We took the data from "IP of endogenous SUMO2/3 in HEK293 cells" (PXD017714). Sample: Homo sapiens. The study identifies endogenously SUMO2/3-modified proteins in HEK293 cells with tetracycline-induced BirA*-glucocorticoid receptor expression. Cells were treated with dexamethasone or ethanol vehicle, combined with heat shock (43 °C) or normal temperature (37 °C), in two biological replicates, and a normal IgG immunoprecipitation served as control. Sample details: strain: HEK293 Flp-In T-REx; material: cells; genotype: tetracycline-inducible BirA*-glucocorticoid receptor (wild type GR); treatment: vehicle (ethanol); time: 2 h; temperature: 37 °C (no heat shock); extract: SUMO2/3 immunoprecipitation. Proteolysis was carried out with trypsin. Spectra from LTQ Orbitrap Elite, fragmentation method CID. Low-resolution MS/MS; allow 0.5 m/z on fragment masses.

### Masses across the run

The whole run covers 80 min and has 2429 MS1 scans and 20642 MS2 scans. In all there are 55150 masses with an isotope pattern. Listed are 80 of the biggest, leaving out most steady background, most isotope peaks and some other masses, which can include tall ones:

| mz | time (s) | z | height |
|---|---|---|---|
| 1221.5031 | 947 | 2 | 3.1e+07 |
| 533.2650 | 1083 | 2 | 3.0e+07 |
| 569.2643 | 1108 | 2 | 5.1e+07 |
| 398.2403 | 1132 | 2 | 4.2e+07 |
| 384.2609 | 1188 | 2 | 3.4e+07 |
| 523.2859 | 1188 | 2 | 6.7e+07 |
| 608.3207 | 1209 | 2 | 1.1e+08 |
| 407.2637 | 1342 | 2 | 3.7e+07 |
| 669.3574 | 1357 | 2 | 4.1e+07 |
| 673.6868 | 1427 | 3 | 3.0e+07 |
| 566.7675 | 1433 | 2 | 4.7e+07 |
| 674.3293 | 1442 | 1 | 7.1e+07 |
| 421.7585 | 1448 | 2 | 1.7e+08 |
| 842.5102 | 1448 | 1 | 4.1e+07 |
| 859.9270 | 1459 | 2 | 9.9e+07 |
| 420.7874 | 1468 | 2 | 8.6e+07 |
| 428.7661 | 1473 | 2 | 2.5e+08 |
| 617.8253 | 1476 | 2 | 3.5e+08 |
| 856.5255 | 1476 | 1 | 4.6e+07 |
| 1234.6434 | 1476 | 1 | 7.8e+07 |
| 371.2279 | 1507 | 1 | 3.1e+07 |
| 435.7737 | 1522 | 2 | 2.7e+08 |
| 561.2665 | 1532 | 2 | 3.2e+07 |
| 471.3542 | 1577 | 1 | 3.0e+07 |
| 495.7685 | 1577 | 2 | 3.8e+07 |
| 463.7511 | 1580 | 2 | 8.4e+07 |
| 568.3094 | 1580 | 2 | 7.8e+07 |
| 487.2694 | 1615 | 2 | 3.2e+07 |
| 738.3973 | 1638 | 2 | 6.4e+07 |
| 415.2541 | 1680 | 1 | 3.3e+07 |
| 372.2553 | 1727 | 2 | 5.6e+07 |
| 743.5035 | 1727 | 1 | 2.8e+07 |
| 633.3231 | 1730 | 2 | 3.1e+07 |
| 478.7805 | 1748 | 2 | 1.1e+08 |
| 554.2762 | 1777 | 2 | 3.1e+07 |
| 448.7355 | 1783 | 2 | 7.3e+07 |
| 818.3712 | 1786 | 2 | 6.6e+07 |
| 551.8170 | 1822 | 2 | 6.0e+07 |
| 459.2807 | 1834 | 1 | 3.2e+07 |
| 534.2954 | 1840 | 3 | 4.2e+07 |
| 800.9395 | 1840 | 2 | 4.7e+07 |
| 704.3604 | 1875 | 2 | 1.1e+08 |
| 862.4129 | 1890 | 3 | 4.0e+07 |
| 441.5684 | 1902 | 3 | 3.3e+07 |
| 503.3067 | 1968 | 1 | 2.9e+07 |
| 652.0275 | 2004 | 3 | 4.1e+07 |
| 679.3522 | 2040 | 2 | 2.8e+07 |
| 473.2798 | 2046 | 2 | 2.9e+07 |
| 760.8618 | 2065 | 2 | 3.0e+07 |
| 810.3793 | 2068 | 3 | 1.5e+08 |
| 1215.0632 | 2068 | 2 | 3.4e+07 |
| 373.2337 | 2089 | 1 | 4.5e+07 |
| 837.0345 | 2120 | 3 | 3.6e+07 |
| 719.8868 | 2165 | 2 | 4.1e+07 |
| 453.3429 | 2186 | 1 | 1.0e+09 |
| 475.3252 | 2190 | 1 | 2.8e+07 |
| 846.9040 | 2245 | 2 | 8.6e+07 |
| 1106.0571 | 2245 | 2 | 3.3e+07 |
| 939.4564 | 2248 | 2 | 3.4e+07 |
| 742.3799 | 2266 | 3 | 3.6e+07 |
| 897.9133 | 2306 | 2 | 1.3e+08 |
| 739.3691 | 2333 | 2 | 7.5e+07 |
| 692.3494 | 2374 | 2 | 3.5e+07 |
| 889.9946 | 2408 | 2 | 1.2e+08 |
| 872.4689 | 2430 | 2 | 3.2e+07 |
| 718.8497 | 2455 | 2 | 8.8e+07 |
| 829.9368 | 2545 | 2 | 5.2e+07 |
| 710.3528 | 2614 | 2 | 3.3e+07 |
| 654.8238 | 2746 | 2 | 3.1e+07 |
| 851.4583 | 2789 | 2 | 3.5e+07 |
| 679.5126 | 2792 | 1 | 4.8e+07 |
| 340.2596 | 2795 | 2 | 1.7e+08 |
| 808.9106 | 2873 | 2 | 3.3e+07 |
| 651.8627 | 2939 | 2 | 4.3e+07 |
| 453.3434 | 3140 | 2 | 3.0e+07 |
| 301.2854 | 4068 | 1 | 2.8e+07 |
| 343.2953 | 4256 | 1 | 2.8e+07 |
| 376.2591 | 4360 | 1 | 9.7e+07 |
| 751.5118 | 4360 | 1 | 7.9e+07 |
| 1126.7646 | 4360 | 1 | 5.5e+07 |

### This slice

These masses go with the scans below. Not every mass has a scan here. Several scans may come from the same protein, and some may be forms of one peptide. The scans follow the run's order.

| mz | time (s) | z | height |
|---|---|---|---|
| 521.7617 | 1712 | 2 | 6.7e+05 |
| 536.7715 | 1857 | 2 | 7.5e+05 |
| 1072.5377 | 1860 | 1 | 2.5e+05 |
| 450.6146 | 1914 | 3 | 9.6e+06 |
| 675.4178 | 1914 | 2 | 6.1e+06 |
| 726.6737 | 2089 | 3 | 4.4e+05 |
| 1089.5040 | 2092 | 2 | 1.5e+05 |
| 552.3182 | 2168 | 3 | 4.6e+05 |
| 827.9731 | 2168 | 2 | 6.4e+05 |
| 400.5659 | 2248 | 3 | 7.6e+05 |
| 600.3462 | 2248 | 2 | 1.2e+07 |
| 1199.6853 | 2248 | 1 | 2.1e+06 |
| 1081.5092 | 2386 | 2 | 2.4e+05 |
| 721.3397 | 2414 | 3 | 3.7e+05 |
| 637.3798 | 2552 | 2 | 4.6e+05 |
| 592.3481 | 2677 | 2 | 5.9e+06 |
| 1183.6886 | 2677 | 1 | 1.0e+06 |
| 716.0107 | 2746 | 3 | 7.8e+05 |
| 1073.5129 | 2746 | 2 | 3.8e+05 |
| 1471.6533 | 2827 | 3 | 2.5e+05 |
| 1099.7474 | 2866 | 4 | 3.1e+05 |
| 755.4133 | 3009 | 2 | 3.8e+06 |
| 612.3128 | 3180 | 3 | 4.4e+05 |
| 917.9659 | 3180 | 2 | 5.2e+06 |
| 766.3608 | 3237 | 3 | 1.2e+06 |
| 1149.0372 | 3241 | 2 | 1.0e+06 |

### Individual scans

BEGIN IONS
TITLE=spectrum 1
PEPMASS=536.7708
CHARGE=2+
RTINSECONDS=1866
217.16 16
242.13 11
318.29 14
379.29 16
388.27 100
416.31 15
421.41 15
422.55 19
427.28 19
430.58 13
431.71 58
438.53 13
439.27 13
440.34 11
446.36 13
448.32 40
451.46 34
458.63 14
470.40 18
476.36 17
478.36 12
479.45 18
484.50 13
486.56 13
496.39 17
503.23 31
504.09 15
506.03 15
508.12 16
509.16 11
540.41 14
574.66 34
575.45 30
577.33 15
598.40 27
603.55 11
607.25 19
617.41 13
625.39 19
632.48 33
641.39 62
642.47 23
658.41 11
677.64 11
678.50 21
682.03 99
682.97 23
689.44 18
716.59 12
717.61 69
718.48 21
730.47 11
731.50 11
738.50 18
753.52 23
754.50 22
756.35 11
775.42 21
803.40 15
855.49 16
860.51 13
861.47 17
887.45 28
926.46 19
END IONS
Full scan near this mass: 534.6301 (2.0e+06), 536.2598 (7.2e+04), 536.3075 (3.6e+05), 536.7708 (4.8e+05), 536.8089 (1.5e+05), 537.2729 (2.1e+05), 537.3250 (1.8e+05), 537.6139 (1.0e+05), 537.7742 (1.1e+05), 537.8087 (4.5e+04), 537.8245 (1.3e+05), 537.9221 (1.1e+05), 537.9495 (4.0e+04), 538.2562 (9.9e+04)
Best match: (-17.03)-QVSPTEMVAK
Confidence: 99%
From: BEN domain-containing protein 3 (BEND3, Q5T5X7)
Peaks accounted for: y7^2 = 388.27, y8^2 = 431.71, y4 = 448.32, b5-H2O = 478.36, y5 = 577.33, b6 = 625.39, y6 = 678.50, b7 = 756.35, y7 = 775.42, b8 = 855.49, b9 = 926.46

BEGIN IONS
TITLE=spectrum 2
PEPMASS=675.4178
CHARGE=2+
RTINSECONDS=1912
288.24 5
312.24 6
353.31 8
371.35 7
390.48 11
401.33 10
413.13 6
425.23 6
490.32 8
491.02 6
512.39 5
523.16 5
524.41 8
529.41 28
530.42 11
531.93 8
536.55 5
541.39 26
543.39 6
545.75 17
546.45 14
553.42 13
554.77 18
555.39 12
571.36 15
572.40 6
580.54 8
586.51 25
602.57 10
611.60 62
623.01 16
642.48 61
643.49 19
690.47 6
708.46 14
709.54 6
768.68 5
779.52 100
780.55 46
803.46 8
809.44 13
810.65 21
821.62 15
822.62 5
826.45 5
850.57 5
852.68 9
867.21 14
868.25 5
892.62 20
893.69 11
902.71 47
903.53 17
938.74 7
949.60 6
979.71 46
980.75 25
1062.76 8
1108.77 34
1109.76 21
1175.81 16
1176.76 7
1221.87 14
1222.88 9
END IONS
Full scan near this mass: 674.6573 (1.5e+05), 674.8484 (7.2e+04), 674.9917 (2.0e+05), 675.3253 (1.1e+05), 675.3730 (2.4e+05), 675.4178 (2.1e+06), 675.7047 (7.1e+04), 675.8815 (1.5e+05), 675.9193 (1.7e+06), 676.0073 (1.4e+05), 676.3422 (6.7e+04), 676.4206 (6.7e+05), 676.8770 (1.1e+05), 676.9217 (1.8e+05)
Best match: KLESLHLQLIR
Confidence: 99%
From: BEN domain-containing protein 3 (BEND3, Q5T5X7)
Peaks accounted for: y2 = 288.24, b3-H2O = 353.31, b3 = 371.35, y6^2 = 390.48, y3 = 401.33, y8^2 = 490.32, y4-NH3 = 512.39, y4 = 529.41, y4+i = 530.42, b9^2 = 531.93, a5 = 543.39, b5-H2O = 553.42, b5 = 571.36, b5+i = 572.40, y10-H2O^2 = 602.57, y10^2 = 611.60, y5 = 642.48, y5+i = 643.49, b6-H2O = 690.47, b6 = 708.46, b6+i = 709.54, y6 = 779.52, y6+i = 780.55, b7-H2O = 803.46, b7 = 821.62, b7+i = 822.62, y7 = 892.62, y7+i = 893.69, b8 = 949.60, y8 = 979.71, y8+i = 980.75, b9 = 1062.76, y9 = 1108.77, y9+i = 1109.76, b10 = 1175.81, b10+i = 1176.76, y10 = 1221.87, y10+i = 1222.88

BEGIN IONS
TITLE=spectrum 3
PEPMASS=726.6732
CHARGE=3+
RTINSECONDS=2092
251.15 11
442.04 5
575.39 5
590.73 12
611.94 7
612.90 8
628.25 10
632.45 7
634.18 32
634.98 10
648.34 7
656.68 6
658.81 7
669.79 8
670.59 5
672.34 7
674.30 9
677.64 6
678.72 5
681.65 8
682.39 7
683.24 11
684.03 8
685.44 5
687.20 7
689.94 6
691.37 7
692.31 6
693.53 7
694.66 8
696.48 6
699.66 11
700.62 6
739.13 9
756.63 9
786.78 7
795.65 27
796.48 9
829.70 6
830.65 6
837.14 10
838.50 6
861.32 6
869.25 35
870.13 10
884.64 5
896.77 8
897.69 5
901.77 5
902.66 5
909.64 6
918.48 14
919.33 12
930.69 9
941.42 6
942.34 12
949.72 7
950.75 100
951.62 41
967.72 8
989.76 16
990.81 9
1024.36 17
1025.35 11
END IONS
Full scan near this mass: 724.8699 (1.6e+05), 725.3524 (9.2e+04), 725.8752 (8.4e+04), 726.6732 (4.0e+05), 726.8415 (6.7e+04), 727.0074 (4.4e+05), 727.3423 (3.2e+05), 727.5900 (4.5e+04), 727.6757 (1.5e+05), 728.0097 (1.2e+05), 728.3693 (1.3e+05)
Best match: MFYM(+15.99)LNTLTSNM(+15.99)SQLHSK
Confidence: 85%
From: BEN domain-containing protein 3 (BEND3, Q5T5X7)
Peaks accounted for: a2 = 251.15, b3 = 442.04, y16^3 = 634.18, a5 = 674.30, y17^3 = 683.24, y13^2 = 739.13, y14^2 = 795.65, y15^2 = 869.25, y16^2 = 950.75, y17^2 = 1024.36

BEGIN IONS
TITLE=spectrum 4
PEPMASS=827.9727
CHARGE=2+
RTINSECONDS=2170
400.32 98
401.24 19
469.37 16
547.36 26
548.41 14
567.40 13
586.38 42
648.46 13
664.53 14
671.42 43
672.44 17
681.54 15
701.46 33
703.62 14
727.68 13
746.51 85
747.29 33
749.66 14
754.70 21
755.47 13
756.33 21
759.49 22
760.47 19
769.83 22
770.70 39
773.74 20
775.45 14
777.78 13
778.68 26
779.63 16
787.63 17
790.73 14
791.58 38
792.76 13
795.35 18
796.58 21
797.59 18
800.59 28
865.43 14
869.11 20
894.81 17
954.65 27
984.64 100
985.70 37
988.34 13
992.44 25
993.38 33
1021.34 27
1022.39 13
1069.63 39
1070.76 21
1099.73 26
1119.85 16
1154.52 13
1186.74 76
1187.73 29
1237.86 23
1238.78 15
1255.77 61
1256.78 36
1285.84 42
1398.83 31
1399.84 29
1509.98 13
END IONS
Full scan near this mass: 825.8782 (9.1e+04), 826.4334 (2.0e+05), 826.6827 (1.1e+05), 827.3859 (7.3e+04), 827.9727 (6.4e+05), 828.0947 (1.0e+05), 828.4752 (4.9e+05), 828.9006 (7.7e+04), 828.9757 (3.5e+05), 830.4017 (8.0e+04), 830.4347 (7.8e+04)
Best match: KQLVSDGLLDSVPGVK
Confidence: 99%
From: BEN domain-containing protein 3 (BEND3, Q5T5X7)
Peaks accounted for: y4 = 400.32, y4+i = 401.24, b4 = 469.37, y6 = 586.38, b6 = 671.42, b6+i = 672.44, y7 = 701.46, b9 = 954.65, y10 = 984.64, y10+i = 985.70, b10 = 1069.63, b10+i = 1070.76, y11 = 1099.73, y12 = 1186.74, y12+i = 1187.73, b12 = 1255.77, b12+i = 1256.78, y13 = 1285.84, y14 = 1398.83, y14+i = 1399.84

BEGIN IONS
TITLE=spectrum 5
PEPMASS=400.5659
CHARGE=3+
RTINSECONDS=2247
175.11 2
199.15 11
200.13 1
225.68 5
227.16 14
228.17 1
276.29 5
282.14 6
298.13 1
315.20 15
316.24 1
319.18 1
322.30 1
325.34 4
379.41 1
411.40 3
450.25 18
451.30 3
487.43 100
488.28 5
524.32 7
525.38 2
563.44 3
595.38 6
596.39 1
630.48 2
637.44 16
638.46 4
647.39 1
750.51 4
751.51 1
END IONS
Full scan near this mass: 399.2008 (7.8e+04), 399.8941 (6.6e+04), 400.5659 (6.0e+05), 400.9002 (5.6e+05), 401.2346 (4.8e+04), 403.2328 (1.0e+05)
Best match: LIPEALLAGM(+15.99)R
Confidence: 99%
From: BEN domain-containing protein 3 (BEND3, Q5T5X7)
Peaks accounted for: a2 = 199.15, y4^2 = 225.68, b2 = 227.16, y5^2 = 282.14, b8^2 = 411.40, y4 = 450.25, y4+i = 451.30, y9^2 = 487.43, b5 = 524.32, b5+i = 525.38, y5 = 563.44, b6 = 637.44, b6+i = 638.46, b7 = 750.51, b7+i = 751.51

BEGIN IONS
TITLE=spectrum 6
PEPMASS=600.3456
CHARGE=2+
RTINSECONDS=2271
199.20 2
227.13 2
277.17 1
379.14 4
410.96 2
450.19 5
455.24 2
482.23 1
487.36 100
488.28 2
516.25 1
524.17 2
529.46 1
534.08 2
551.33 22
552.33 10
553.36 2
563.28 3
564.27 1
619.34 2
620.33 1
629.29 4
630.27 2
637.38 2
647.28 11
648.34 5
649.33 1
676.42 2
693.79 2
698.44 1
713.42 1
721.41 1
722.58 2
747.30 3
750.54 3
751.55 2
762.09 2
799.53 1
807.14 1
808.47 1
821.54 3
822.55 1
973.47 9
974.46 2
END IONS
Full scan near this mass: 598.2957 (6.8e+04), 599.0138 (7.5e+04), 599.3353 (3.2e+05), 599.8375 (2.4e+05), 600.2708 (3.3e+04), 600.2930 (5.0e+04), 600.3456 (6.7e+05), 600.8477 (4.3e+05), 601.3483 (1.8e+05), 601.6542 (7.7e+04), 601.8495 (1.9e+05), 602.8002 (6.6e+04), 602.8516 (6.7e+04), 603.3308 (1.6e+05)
Same neutral mass as scan 5, at another charge and at about the same time. The peaks in common include scan 5's b5, b7, y4, y5 and y9^2.
Best match: LIPEALLAGM(+15.99)R
Confidence: 99%
From: BEN domain-containing protein 3 (BEND3, Q5T5X7)
Peaks accounted for: y3 = 379.14, y4 = 450.19, y9^2 = 487.36, b5 = 524.17, y5 = 563.28, y5+i = 564.27, y7 = 747.30, b7 = 750.54, b7+i = 751.55, b8 = 821.54, b8+i = 822.55, y9 = 973.47, y9+i = 974.46

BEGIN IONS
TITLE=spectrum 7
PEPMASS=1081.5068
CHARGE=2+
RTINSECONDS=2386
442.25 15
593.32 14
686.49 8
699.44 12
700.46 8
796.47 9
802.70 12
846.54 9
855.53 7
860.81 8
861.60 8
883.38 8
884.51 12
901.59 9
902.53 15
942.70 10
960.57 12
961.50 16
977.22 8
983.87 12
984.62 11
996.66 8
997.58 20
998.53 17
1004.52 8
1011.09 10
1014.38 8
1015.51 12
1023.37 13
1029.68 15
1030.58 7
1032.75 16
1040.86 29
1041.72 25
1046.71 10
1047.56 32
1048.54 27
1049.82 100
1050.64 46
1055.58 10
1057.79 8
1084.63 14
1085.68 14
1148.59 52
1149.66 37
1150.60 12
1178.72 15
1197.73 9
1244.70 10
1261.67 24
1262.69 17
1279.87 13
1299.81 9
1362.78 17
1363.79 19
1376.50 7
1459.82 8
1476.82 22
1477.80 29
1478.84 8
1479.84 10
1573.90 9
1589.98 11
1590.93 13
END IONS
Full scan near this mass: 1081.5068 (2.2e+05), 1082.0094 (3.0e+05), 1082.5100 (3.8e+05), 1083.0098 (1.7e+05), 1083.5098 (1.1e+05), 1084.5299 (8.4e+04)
Best match: MFYMLNTLTSNM(+15.99)SQLHSK
Confidence: 99%
From: BEN domain-containing protein 3 (BEND3, Q5T5X7)
Peaks accounted for: b3 = 442.25, b5 = 686.49, y6 = 699.44, y7 = 846.54, b7-H2O = 883.38, b7-NH3 = 884.51, b7 = 901.59, y16^2 = 942.70, y8 = 960.57, b8-NH3 = 997.58, b8 = 1014.38, y9 = 1047.56, y9+i = 1048.54, y10 = 1148.59, y10+i = 1149.66, y11-NH3 = 1244.70, y11 = 1261.67, y11+i = 1262.69, y12 = 1362.78, y13-NH3 = 1459.82, y13 = 1476.82, y14 = 1589.98, y14+i = 1590.93

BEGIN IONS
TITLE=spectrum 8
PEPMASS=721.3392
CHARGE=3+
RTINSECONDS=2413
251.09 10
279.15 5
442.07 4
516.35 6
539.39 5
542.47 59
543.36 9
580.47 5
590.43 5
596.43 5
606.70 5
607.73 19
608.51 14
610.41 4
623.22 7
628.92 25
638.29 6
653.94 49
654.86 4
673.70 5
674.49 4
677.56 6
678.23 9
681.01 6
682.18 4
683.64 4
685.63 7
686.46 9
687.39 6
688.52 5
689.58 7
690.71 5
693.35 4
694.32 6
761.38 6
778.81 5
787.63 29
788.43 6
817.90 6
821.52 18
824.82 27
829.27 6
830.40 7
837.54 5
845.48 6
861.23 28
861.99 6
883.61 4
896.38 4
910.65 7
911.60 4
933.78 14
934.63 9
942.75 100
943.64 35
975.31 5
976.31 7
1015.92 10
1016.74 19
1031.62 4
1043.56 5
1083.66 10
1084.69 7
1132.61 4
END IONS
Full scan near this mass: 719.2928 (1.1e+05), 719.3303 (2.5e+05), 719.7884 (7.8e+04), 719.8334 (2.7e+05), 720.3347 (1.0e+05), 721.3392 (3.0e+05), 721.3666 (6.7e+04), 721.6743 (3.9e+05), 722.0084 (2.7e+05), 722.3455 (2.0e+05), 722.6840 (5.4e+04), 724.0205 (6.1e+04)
Relative to scan 3, this peptide measures about 16.00 Da lighter. The peaks in common include scan 3's b3. Moved by the same mass, divided by the ion's charge: that scan's y14^2 to 787.63, y15^2 to 861.23, y16^2 to 942.75, y16^3 to 628.92, y17^2 to 1015.92.
Best match: MFYM(+15.99)LNTLTSNMSQLHSK
Confidence: 99%
From: BEN domain-containing protein 3 (BEND3, Q5T5X7)
Peaks accounted for: a2 = 251.09, b2 = 279.15, b3 = 442.07, y9^2 = 516.35, y16^3 = 628.92, y14^2 = 787.63, y7 = 830.40, y15^2 = 861.23, b15^2 = 896.38, y16-H2O^2 or y16-NH3^2 = 933.78, y16^2 = 942.75, y17^2 = 1015.92, y9 = 1031.62, y10 = 1132.61

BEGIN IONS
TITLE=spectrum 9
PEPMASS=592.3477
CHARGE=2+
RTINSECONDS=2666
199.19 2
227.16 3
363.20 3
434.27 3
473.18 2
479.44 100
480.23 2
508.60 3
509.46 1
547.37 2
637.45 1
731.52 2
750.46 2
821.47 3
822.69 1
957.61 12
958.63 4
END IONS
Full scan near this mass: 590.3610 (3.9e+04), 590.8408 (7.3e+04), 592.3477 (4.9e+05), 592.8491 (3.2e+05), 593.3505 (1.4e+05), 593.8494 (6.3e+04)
Compared with scan 5, the neutral mass is about 16.00 Da lighter. Shared peaks include scan 5's b2, b6 and b7. Moved by the same mass, divided by the ion's charge: scan 5's y4 to 434.27, y5 to 547.37, y9^2 to 479.44.
Best match: LIPEALLAGMR
Confidence: 99%
From: BEN domain-containing protein 3 (BEND3, Q5T5X7)
Peaks accounted for: a2 = 199.19, b2 = 227.16, y3 = 363.20, y4 = 434.27, y9^2 = 479.44, y5 = 547.37, b6 = 637.45, y7 = 731.52, b7 = 750.46, b8 = 821.47, y9 = 957.61, y9+i = 958.63

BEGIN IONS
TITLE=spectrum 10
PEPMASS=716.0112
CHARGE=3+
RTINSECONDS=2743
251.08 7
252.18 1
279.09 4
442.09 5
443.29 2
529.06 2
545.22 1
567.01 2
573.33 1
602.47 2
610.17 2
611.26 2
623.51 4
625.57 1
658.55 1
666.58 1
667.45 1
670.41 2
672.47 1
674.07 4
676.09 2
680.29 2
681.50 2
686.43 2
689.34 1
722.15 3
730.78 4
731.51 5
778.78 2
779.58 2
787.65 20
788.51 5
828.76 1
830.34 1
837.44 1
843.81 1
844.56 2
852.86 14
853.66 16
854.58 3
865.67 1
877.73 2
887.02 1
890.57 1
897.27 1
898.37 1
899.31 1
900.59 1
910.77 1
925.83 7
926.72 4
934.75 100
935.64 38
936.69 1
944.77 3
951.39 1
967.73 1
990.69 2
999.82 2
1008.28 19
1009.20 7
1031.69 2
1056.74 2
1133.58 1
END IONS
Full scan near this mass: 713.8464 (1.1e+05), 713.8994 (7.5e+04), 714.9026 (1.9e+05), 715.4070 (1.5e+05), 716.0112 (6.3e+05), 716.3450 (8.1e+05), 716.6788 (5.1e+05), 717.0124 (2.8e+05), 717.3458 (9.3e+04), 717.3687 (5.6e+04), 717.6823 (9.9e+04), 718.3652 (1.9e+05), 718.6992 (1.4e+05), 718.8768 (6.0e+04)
Relative to scan 8, the neutral mass is about 15.98 Da lighter. Shared peaks include scan 8's b2, b3 and y14^2. Shifted by that mass, divided by the ion's charge: scan 8's y15^2 to 852.86, y16^2 to 934.75, y17^2 to 1008.28.
Best match: MFYMLNTLTSNMSQLHSK
Confidence: 99%
From: BEN domain-containing protein 3 (BEND3, Q5T5X7)
Peaks accounted for: a2 = 251.08, b2 = 279.09, b3 = 442.09, b3+i = 443.29, y10^2 = 567.01, y12^2 = 674.07, b5 = 686.43, y13^2 = 730.78, y14^2 = 787.65, y15^2 = 852.86, y16^2 = 934.75, y17^2 = 1008.28

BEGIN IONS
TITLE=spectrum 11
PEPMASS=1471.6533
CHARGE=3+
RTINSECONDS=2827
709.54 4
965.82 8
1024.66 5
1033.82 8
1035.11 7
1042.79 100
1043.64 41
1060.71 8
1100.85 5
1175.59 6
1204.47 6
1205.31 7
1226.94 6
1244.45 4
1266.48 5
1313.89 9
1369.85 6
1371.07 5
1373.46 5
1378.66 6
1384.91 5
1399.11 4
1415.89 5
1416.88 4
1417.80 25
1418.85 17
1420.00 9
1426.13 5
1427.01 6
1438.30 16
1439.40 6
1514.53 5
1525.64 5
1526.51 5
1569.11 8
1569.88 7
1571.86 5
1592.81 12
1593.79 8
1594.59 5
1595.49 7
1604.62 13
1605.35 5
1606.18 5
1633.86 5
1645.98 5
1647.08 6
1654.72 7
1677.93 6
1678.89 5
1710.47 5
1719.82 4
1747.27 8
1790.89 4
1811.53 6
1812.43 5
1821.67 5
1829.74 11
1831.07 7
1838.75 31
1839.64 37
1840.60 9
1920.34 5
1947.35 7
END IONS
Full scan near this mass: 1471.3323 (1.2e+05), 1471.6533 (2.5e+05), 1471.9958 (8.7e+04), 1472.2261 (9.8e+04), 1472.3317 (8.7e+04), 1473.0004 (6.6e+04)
Best match: EM(+15.99)EDSQPSGQVASFFEAEQVDPGHFLDN(+0.98)KDQEEALSLDR selected as M+1
Confidence: 75%
Not ruled out: EM(+15.99)EDSQPSGQVASFFEAEQ(+0.98)VDPGHFLDNKDQEEALSLDR selected as M+1 10%
From: BEN domain-containing protein 3 (BEND3, Q5T5X7)
Peaks accounted for (best match): y18^2 = 1042.79, y9 = 1060.71, y10 = 1175.59, b11 = 1204.47, y23^2 = 1313.89, y24^2 = 1378.66, y26^2 = 1525.64, y28^2 = 1604.62, y33-H2O^2 = 1829.74, y33^2 or b17-H2O = 1838.75

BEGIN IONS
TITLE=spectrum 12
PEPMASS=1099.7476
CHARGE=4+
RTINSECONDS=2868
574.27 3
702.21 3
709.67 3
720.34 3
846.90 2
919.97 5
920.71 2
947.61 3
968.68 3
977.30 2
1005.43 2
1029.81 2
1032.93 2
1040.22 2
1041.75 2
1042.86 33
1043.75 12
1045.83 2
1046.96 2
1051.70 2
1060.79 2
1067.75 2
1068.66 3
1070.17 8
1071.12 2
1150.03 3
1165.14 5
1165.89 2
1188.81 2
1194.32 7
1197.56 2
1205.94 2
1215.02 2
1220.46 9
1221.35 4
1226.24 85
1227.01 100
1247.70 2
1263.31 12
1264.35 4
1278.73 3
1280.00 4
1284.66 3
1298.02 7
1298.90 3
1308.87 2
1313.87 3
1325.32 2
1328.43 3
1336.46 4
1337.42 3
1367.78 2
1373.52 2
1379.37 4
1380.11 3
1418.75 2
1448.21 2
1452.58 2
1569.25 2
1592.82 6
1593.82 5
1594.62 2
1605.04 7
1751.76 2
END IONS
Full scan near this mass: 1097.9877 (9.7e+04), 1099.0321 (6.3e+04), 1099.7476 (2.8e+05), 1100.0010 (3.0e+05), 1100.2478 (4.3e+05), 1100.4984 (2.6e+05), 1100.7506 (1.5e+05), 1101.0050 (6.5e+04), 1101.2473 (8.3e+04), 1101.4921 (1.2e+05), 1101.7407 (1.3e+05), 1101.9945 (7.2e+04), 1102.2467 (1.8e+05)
Best match: EMEDSQPSGQVASFFEAEQVDPGHFLDN(+0.98)KDQEEALSLDR
Confidence: 50%
Not ruled out: EMEDSQPSGQVASFFEAEQVDPGHFLDNKDQ(+0.98)EEALSLDR 20%; EMEDSQPSGQVASFFEAEQVDPGHFLDNKDQEEALSLDR selected as M+1 5%
From: BEN domain-containing protein 3 (BEND3, Q5T5X7), if the peptide is right
Peaks accounted for (best match): b5-H2O = 574.27, b6-H2O = 702.21, b6 = 720.34, y18^2 = 1042.86, y28^3 = 1070.17, y20^2 = 1150.03, y33-H2O^3 = 1220.46, y33^3 = 1226.24, y34-H2O^3 or y34-NH3^3 = 1263.31, y22^2 = 1278.73, y12 = 1418.75, y27^2 = 1569.25, y28^2 = 1605.04, b16-H2O = 1751.76

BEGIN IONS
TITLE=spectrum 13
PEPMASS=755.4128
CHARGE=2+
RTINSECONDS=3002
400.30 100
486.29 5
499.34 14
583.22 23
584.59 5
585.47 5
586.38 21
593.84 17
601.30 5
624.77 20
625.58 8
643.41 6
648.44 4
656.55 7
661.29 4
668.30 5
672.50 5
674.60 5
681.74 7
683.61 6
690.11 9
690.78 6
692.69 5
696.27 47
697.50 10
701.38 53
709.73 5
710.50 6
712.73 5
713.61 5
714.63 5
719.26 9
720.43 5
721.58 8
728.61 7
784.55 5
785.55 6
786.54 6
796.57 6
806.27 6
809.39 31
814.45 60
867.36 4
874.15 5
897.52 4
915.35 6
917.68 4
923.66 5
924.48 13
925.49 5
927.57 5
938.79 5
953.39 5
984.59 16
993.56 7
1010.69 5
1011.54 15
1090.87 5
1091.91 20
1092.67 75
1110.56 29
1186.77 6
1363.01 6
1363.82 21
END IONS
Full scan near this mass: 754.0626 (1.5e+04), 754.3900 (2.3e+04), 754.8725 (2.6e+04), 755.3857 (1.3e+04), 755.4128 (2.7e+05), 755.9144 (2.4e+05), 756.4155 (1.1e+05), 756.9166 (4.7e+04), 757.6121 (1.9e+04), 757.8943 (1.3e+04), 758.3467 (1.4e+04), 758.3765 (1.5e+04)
Against scan 4, the neutral mass is about 145.12 Da lighter. The peaks in common include scan 4's y4, y6, y7, y10 and y12. Moved by the same mass: scan 4's b9 to 809.39 (b8 here), b10 to 924.48 (b9 here), b12 to 1110.56 (b11 here).
Best match: (-17.03)-QLVSDGLLDSVPGVK
Confidence: 99%
From: BEN domain-containing protein 3 (BEND3, Q5T5X7)
Peaks accounted for: y4 = 400.30, y5 = 499.34, b6 = 583.22, y6 = 586.38, y12^2 = 593.84, y13^2 = 643.41, b7 = 696.27, y7 = 701.38, b8 = 809.39, y8 = 814.45, b9 = 924.48, b9+i = 925.49, y9 = 927.57, y10 = 984.59, b10-H2O = 993.56, b10 = 1011.54, b11 = 1110.56, y12 = 1186.77, b14 = 1363.82

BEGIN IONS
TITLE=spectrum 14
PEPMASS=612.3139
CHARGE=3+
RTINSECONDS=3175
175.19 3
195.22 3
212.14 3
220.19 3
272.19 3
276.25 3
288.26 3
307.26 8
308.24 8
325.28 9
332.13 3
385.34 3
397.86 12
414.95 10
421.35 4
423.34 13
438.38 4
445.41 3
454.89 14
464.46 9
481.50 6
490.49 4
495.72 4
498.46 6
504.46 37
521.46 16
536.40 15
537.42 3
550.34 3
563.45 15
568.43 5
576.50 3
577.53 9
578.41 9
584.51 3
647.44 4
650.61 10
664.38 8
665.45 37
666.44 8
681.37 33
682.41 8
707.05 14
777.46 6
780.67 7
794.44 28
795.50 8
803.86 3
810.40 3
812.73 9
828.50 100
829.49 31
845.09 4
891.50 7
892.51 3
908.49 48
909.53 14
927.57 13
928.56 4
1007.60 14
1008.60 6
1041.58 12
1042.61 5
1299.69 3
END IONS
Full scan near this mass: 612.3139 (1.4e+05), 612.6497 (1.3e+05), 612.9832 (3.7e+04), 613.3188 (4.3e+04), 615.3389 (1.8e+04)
Best match: NPPSGDLLNVYELFEK
Confidence: 99%
From: BEN domain-containing protein 3 (BEND3, Q5T5X7)
Peaks accounted for: b2-NH3 = 195.22, b2 = 212.14, y2 = 276.25, b8^2 = 397.86, y6^2 = 414.95, y3 = 423.34, b9^2 = 454.89, y7^2 = 464.46, b10^2 = 504.46, y8^2 = 521.46, y4 = 536.40, y4+i = 537.42, b6-H2O = 550.34, b6 = 568.43, y5-H2O = 647.44, b12^2 = 650.61, b7-NH3 = 664.38, y5 = 665.45, y5+i = 666.44, b7 = 681.37, b7+i = 682.41, b13^2 = 707.05, b8-NH3 = 777.46, b14^2 = 780.67, b8 = 794.44, b8+i = 795.50, y6-H2O = 810.40, y14^2 = 812.73, y6 = 828.50, y6+i = 829.49, b15^2 = 845.09, b9-NH3 = 891.50, b9-NH3+i = 892.51, b9 = 908.49, y7 = 927.57, y7+i = 928.56, b10 = 1007.60, b10+i = 1008.60, y8 = 1041.58, y8+i = 1042.61, b12 = 1299.69

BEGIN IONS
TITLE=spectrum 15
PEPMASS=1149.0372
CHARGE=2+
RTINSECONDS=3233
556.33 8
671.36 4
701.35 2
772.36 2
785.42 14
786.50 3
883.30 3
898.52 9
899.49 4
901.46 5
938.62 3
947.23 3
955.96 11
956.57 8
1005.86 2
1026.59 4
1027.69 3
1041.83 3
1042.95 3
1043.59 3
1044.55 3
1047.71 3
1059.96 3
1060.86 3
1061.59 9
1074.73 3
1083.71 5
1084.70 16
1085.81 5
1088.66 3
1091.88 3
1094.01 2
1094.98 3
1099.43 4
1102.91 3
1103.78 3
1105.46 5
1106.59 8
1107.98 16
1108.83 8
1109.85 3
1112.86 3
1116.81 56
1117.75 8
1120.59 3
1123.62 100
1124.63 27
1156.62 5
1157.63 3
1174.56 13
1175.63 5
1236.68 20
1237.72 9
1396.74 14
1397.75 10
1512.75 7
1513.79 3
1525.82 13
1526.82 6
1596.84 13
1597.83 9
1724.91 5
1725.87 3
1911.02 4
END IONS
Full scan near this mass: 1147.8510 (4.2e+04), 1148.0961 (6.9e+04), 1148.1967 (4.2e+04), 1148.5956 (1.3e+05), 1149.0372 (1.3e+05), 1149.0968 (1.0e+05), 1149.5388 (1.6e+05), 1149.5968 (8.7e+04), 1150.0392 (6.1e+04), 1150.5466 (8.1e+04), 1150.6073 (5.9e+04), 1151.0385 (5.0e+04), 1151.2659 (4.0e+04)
Best match: DTAVWQAEC(+57.02)LPQLNDFFSR
Confidence: 99%
From: BEN domain-containing protein 3 (BEND3, Q5T5X7)
Peaks accounted for: y4 = 556.33, y5 = 671.36, b6 = 701.35, b7 = 772.36, y6 = 785.42, y6+i = 786.50, y7 = 898.52, y7+i = 899.49, b8 = 901.46, y15^2 = 955.96, y8 = 1026.59, y8+i = 1027.69, b9-H2O = 1043.59, b9 = 1061.59, y9-NH3 = 1106.59, y9 = 1123.62, y9+i = 1124.63, b10-H2O = 1156.62, b10 = 1174.56, b10+i = 1175.63, y10 = 1236.68, y10+i = 1237.72, y11 = 1396.74, y11+i = 1397.75, b13 = 1512.75, b13+i = 1513.79, y12 = 1525.82, y12+i = 1526.82, y13 = 1596.84, y13+i = 1597.83, y15 = 1911.02

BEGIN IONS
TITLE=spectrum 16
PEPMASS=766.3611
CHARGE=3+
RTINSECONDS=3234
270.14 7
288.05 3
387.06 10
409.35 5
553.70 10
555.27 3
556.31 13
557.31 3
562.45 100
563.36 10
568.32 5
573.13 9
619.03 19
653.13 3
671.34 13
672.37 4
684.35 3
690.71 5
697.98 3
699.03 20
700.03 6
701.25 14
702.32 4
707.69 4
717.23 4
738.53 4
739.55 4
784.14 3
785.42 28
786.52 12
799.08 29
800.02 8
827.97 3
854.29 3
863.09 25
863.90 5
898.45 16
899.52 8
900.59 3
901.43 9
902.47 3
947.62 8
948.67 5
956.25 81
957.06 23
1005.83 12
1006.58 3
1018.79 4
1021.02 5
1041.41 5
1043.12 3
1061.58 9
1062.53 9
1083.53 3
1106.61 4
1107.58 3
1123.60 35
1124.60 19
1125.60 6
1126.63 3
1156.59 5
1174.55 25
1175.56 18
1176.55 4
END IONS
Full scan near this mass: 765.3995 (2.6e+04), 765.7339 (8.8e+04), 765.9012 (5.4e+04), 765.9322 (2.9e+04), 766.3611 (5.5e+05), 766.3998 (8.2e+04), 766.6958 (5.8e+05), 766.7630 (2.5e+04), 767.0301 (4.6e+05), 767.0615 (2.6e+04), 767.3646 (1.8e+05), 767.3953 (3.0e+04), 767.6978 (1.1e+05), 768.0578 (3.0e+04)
The same neutral mass as scan 15, in a different charge state and at about the same time. The peaks in common include scan 15's b9, b10, y4, y5, y6, y7, y9 and y15^2.
Best match: DTAVWQAEC(+57.02)LPQLNDFFSR
Confidence: 99%
From: BEN domain-containing protein 3 (BEND3, Q5T5X7)
Peaks accounted for: b3-H2O = 270.14, b3 = 288.05, y3 = 409.35, b5-H2O = 555.27, y4 = 556.31, y4+i = 557.31, y9^2 = 562.45, y10^2 = 619.03, y5 = 671.34, y5+i = 672.37, b6-NH3 = 684.35, y11^2 = 699.03, b6 = 701.25, b6+i = 702.32, y6 = 785.42, y6+i = 786.52, y13^2 = 799.08, y14^2 = 863.09, y7 = 898.45, y7+i = 899.52, b8 = 901.43, b8+i = 902.47, y15^2 = 956.25, y16^2 = 1005.83, b9 = 1061.58, y9 = 1123.60, y9+i = 1124.60, b10 = 1174.55, b10+i = 1175.56

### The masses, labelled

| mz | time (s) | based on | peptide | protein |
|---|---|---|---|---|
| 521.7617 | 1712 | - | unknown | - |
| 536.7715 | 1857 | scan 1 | (-17.03)-QVSPTEMVAK | BEND3 |
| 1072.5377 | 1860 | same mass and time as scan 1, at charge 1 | (-17.03)-QVSPTEMVAK | BEND3 |
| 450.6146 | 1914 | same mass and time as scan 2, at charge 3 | KLESLHLQLIR | BEND3 |
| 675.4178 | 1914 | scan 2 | KLESLHLQLIR | BEND3 |
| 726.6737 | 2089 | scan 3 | MFYM(+15.99)LNTLTSNM(+15.99)SQLHSK | BEND3 |
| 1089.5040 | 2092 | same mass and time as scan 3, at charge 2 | MFYM(+15.99)LNTLTSNM(+15.99)SQLHSK | BEND3 |
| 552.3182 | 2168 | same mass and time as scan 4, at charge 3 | KQLVSDGLLDSVPGVK | BEND3 |
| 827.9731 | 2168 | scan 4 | KQLVSDGLLDSVPGVK | BEND3 |
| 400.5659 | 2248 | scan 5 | LIPEALLAGM(+15.99)R | BEND3 |
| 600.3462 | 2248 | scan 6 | LIPEALLAGM(+15.99)R | BEND3 |
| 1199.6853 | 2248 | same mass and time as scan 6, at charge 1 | LIPEALLAGM(+15.99)R | BEND3 |
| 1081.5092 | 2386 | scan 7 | MFYMLNTLTSNM(+15.99)SQLHSK | BEND3 |
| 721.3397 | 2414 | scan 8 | MFYM(+15.99)LNTLTSNMSQLHSK | BEND3 |
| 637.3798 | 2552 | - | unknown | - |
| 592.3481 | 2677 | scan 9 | LIPEALLAGMR | BEND3 |
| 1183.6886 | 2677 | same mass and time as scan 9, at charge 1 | LIPEALLAGMR | BEND3 |
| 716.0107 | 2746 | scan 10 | MFYMLNTLTSNMSQLHSK | BEND3 |
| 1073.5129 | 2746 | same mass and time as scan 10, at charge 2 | MFYMLNTLTSNMSQLHSK | BEND3 |
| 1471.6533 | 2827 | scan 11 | EM(+15.99)EDSQPSGQVASFFEAEQVDPGHFLDN(+0.98)KDQEEALSLDR selected as M+1 (uncertain) | BEND3 |
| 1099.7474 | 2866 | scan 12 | EMEDSQPSGQVASFFEAEQVDPGHFLDN(+0.98)KDQEEALSLDR (uncertain) | BEND3, if the peptide is right |
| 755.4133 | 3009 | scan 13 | (-17.03)-QLVSDGLLDSVPGVK | BEND3 |
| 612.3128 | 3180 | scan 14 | NPPSGDLLNVYELFEK | BEND3 |
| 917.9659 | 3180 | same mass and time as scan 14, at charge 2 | NPPSGDLLNVYELFEK | BEND3 |
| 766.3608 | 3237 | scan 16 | DTAVWQAEC(+57.02)LPQLNDFFSR | BEND3 |
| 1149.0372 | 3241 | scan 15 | DTAVWQAEC(+57.02)LPQLNDFFSR | BEND3 |

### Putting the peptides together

- Scans 1, 2, 3, 4, 5, 6, 7, 8, 9, 10, 11, 13, 14, 15 and 16: 9 peptides of BEN domain-containing protein 3 (BEND3, Q5T5X7). These scans cover residues 58-73, 77-87, 143-158, 199-216, 230-239, 298-308, 320-338 and 344-382 of its 828 residues. Scan 12 may belong here too.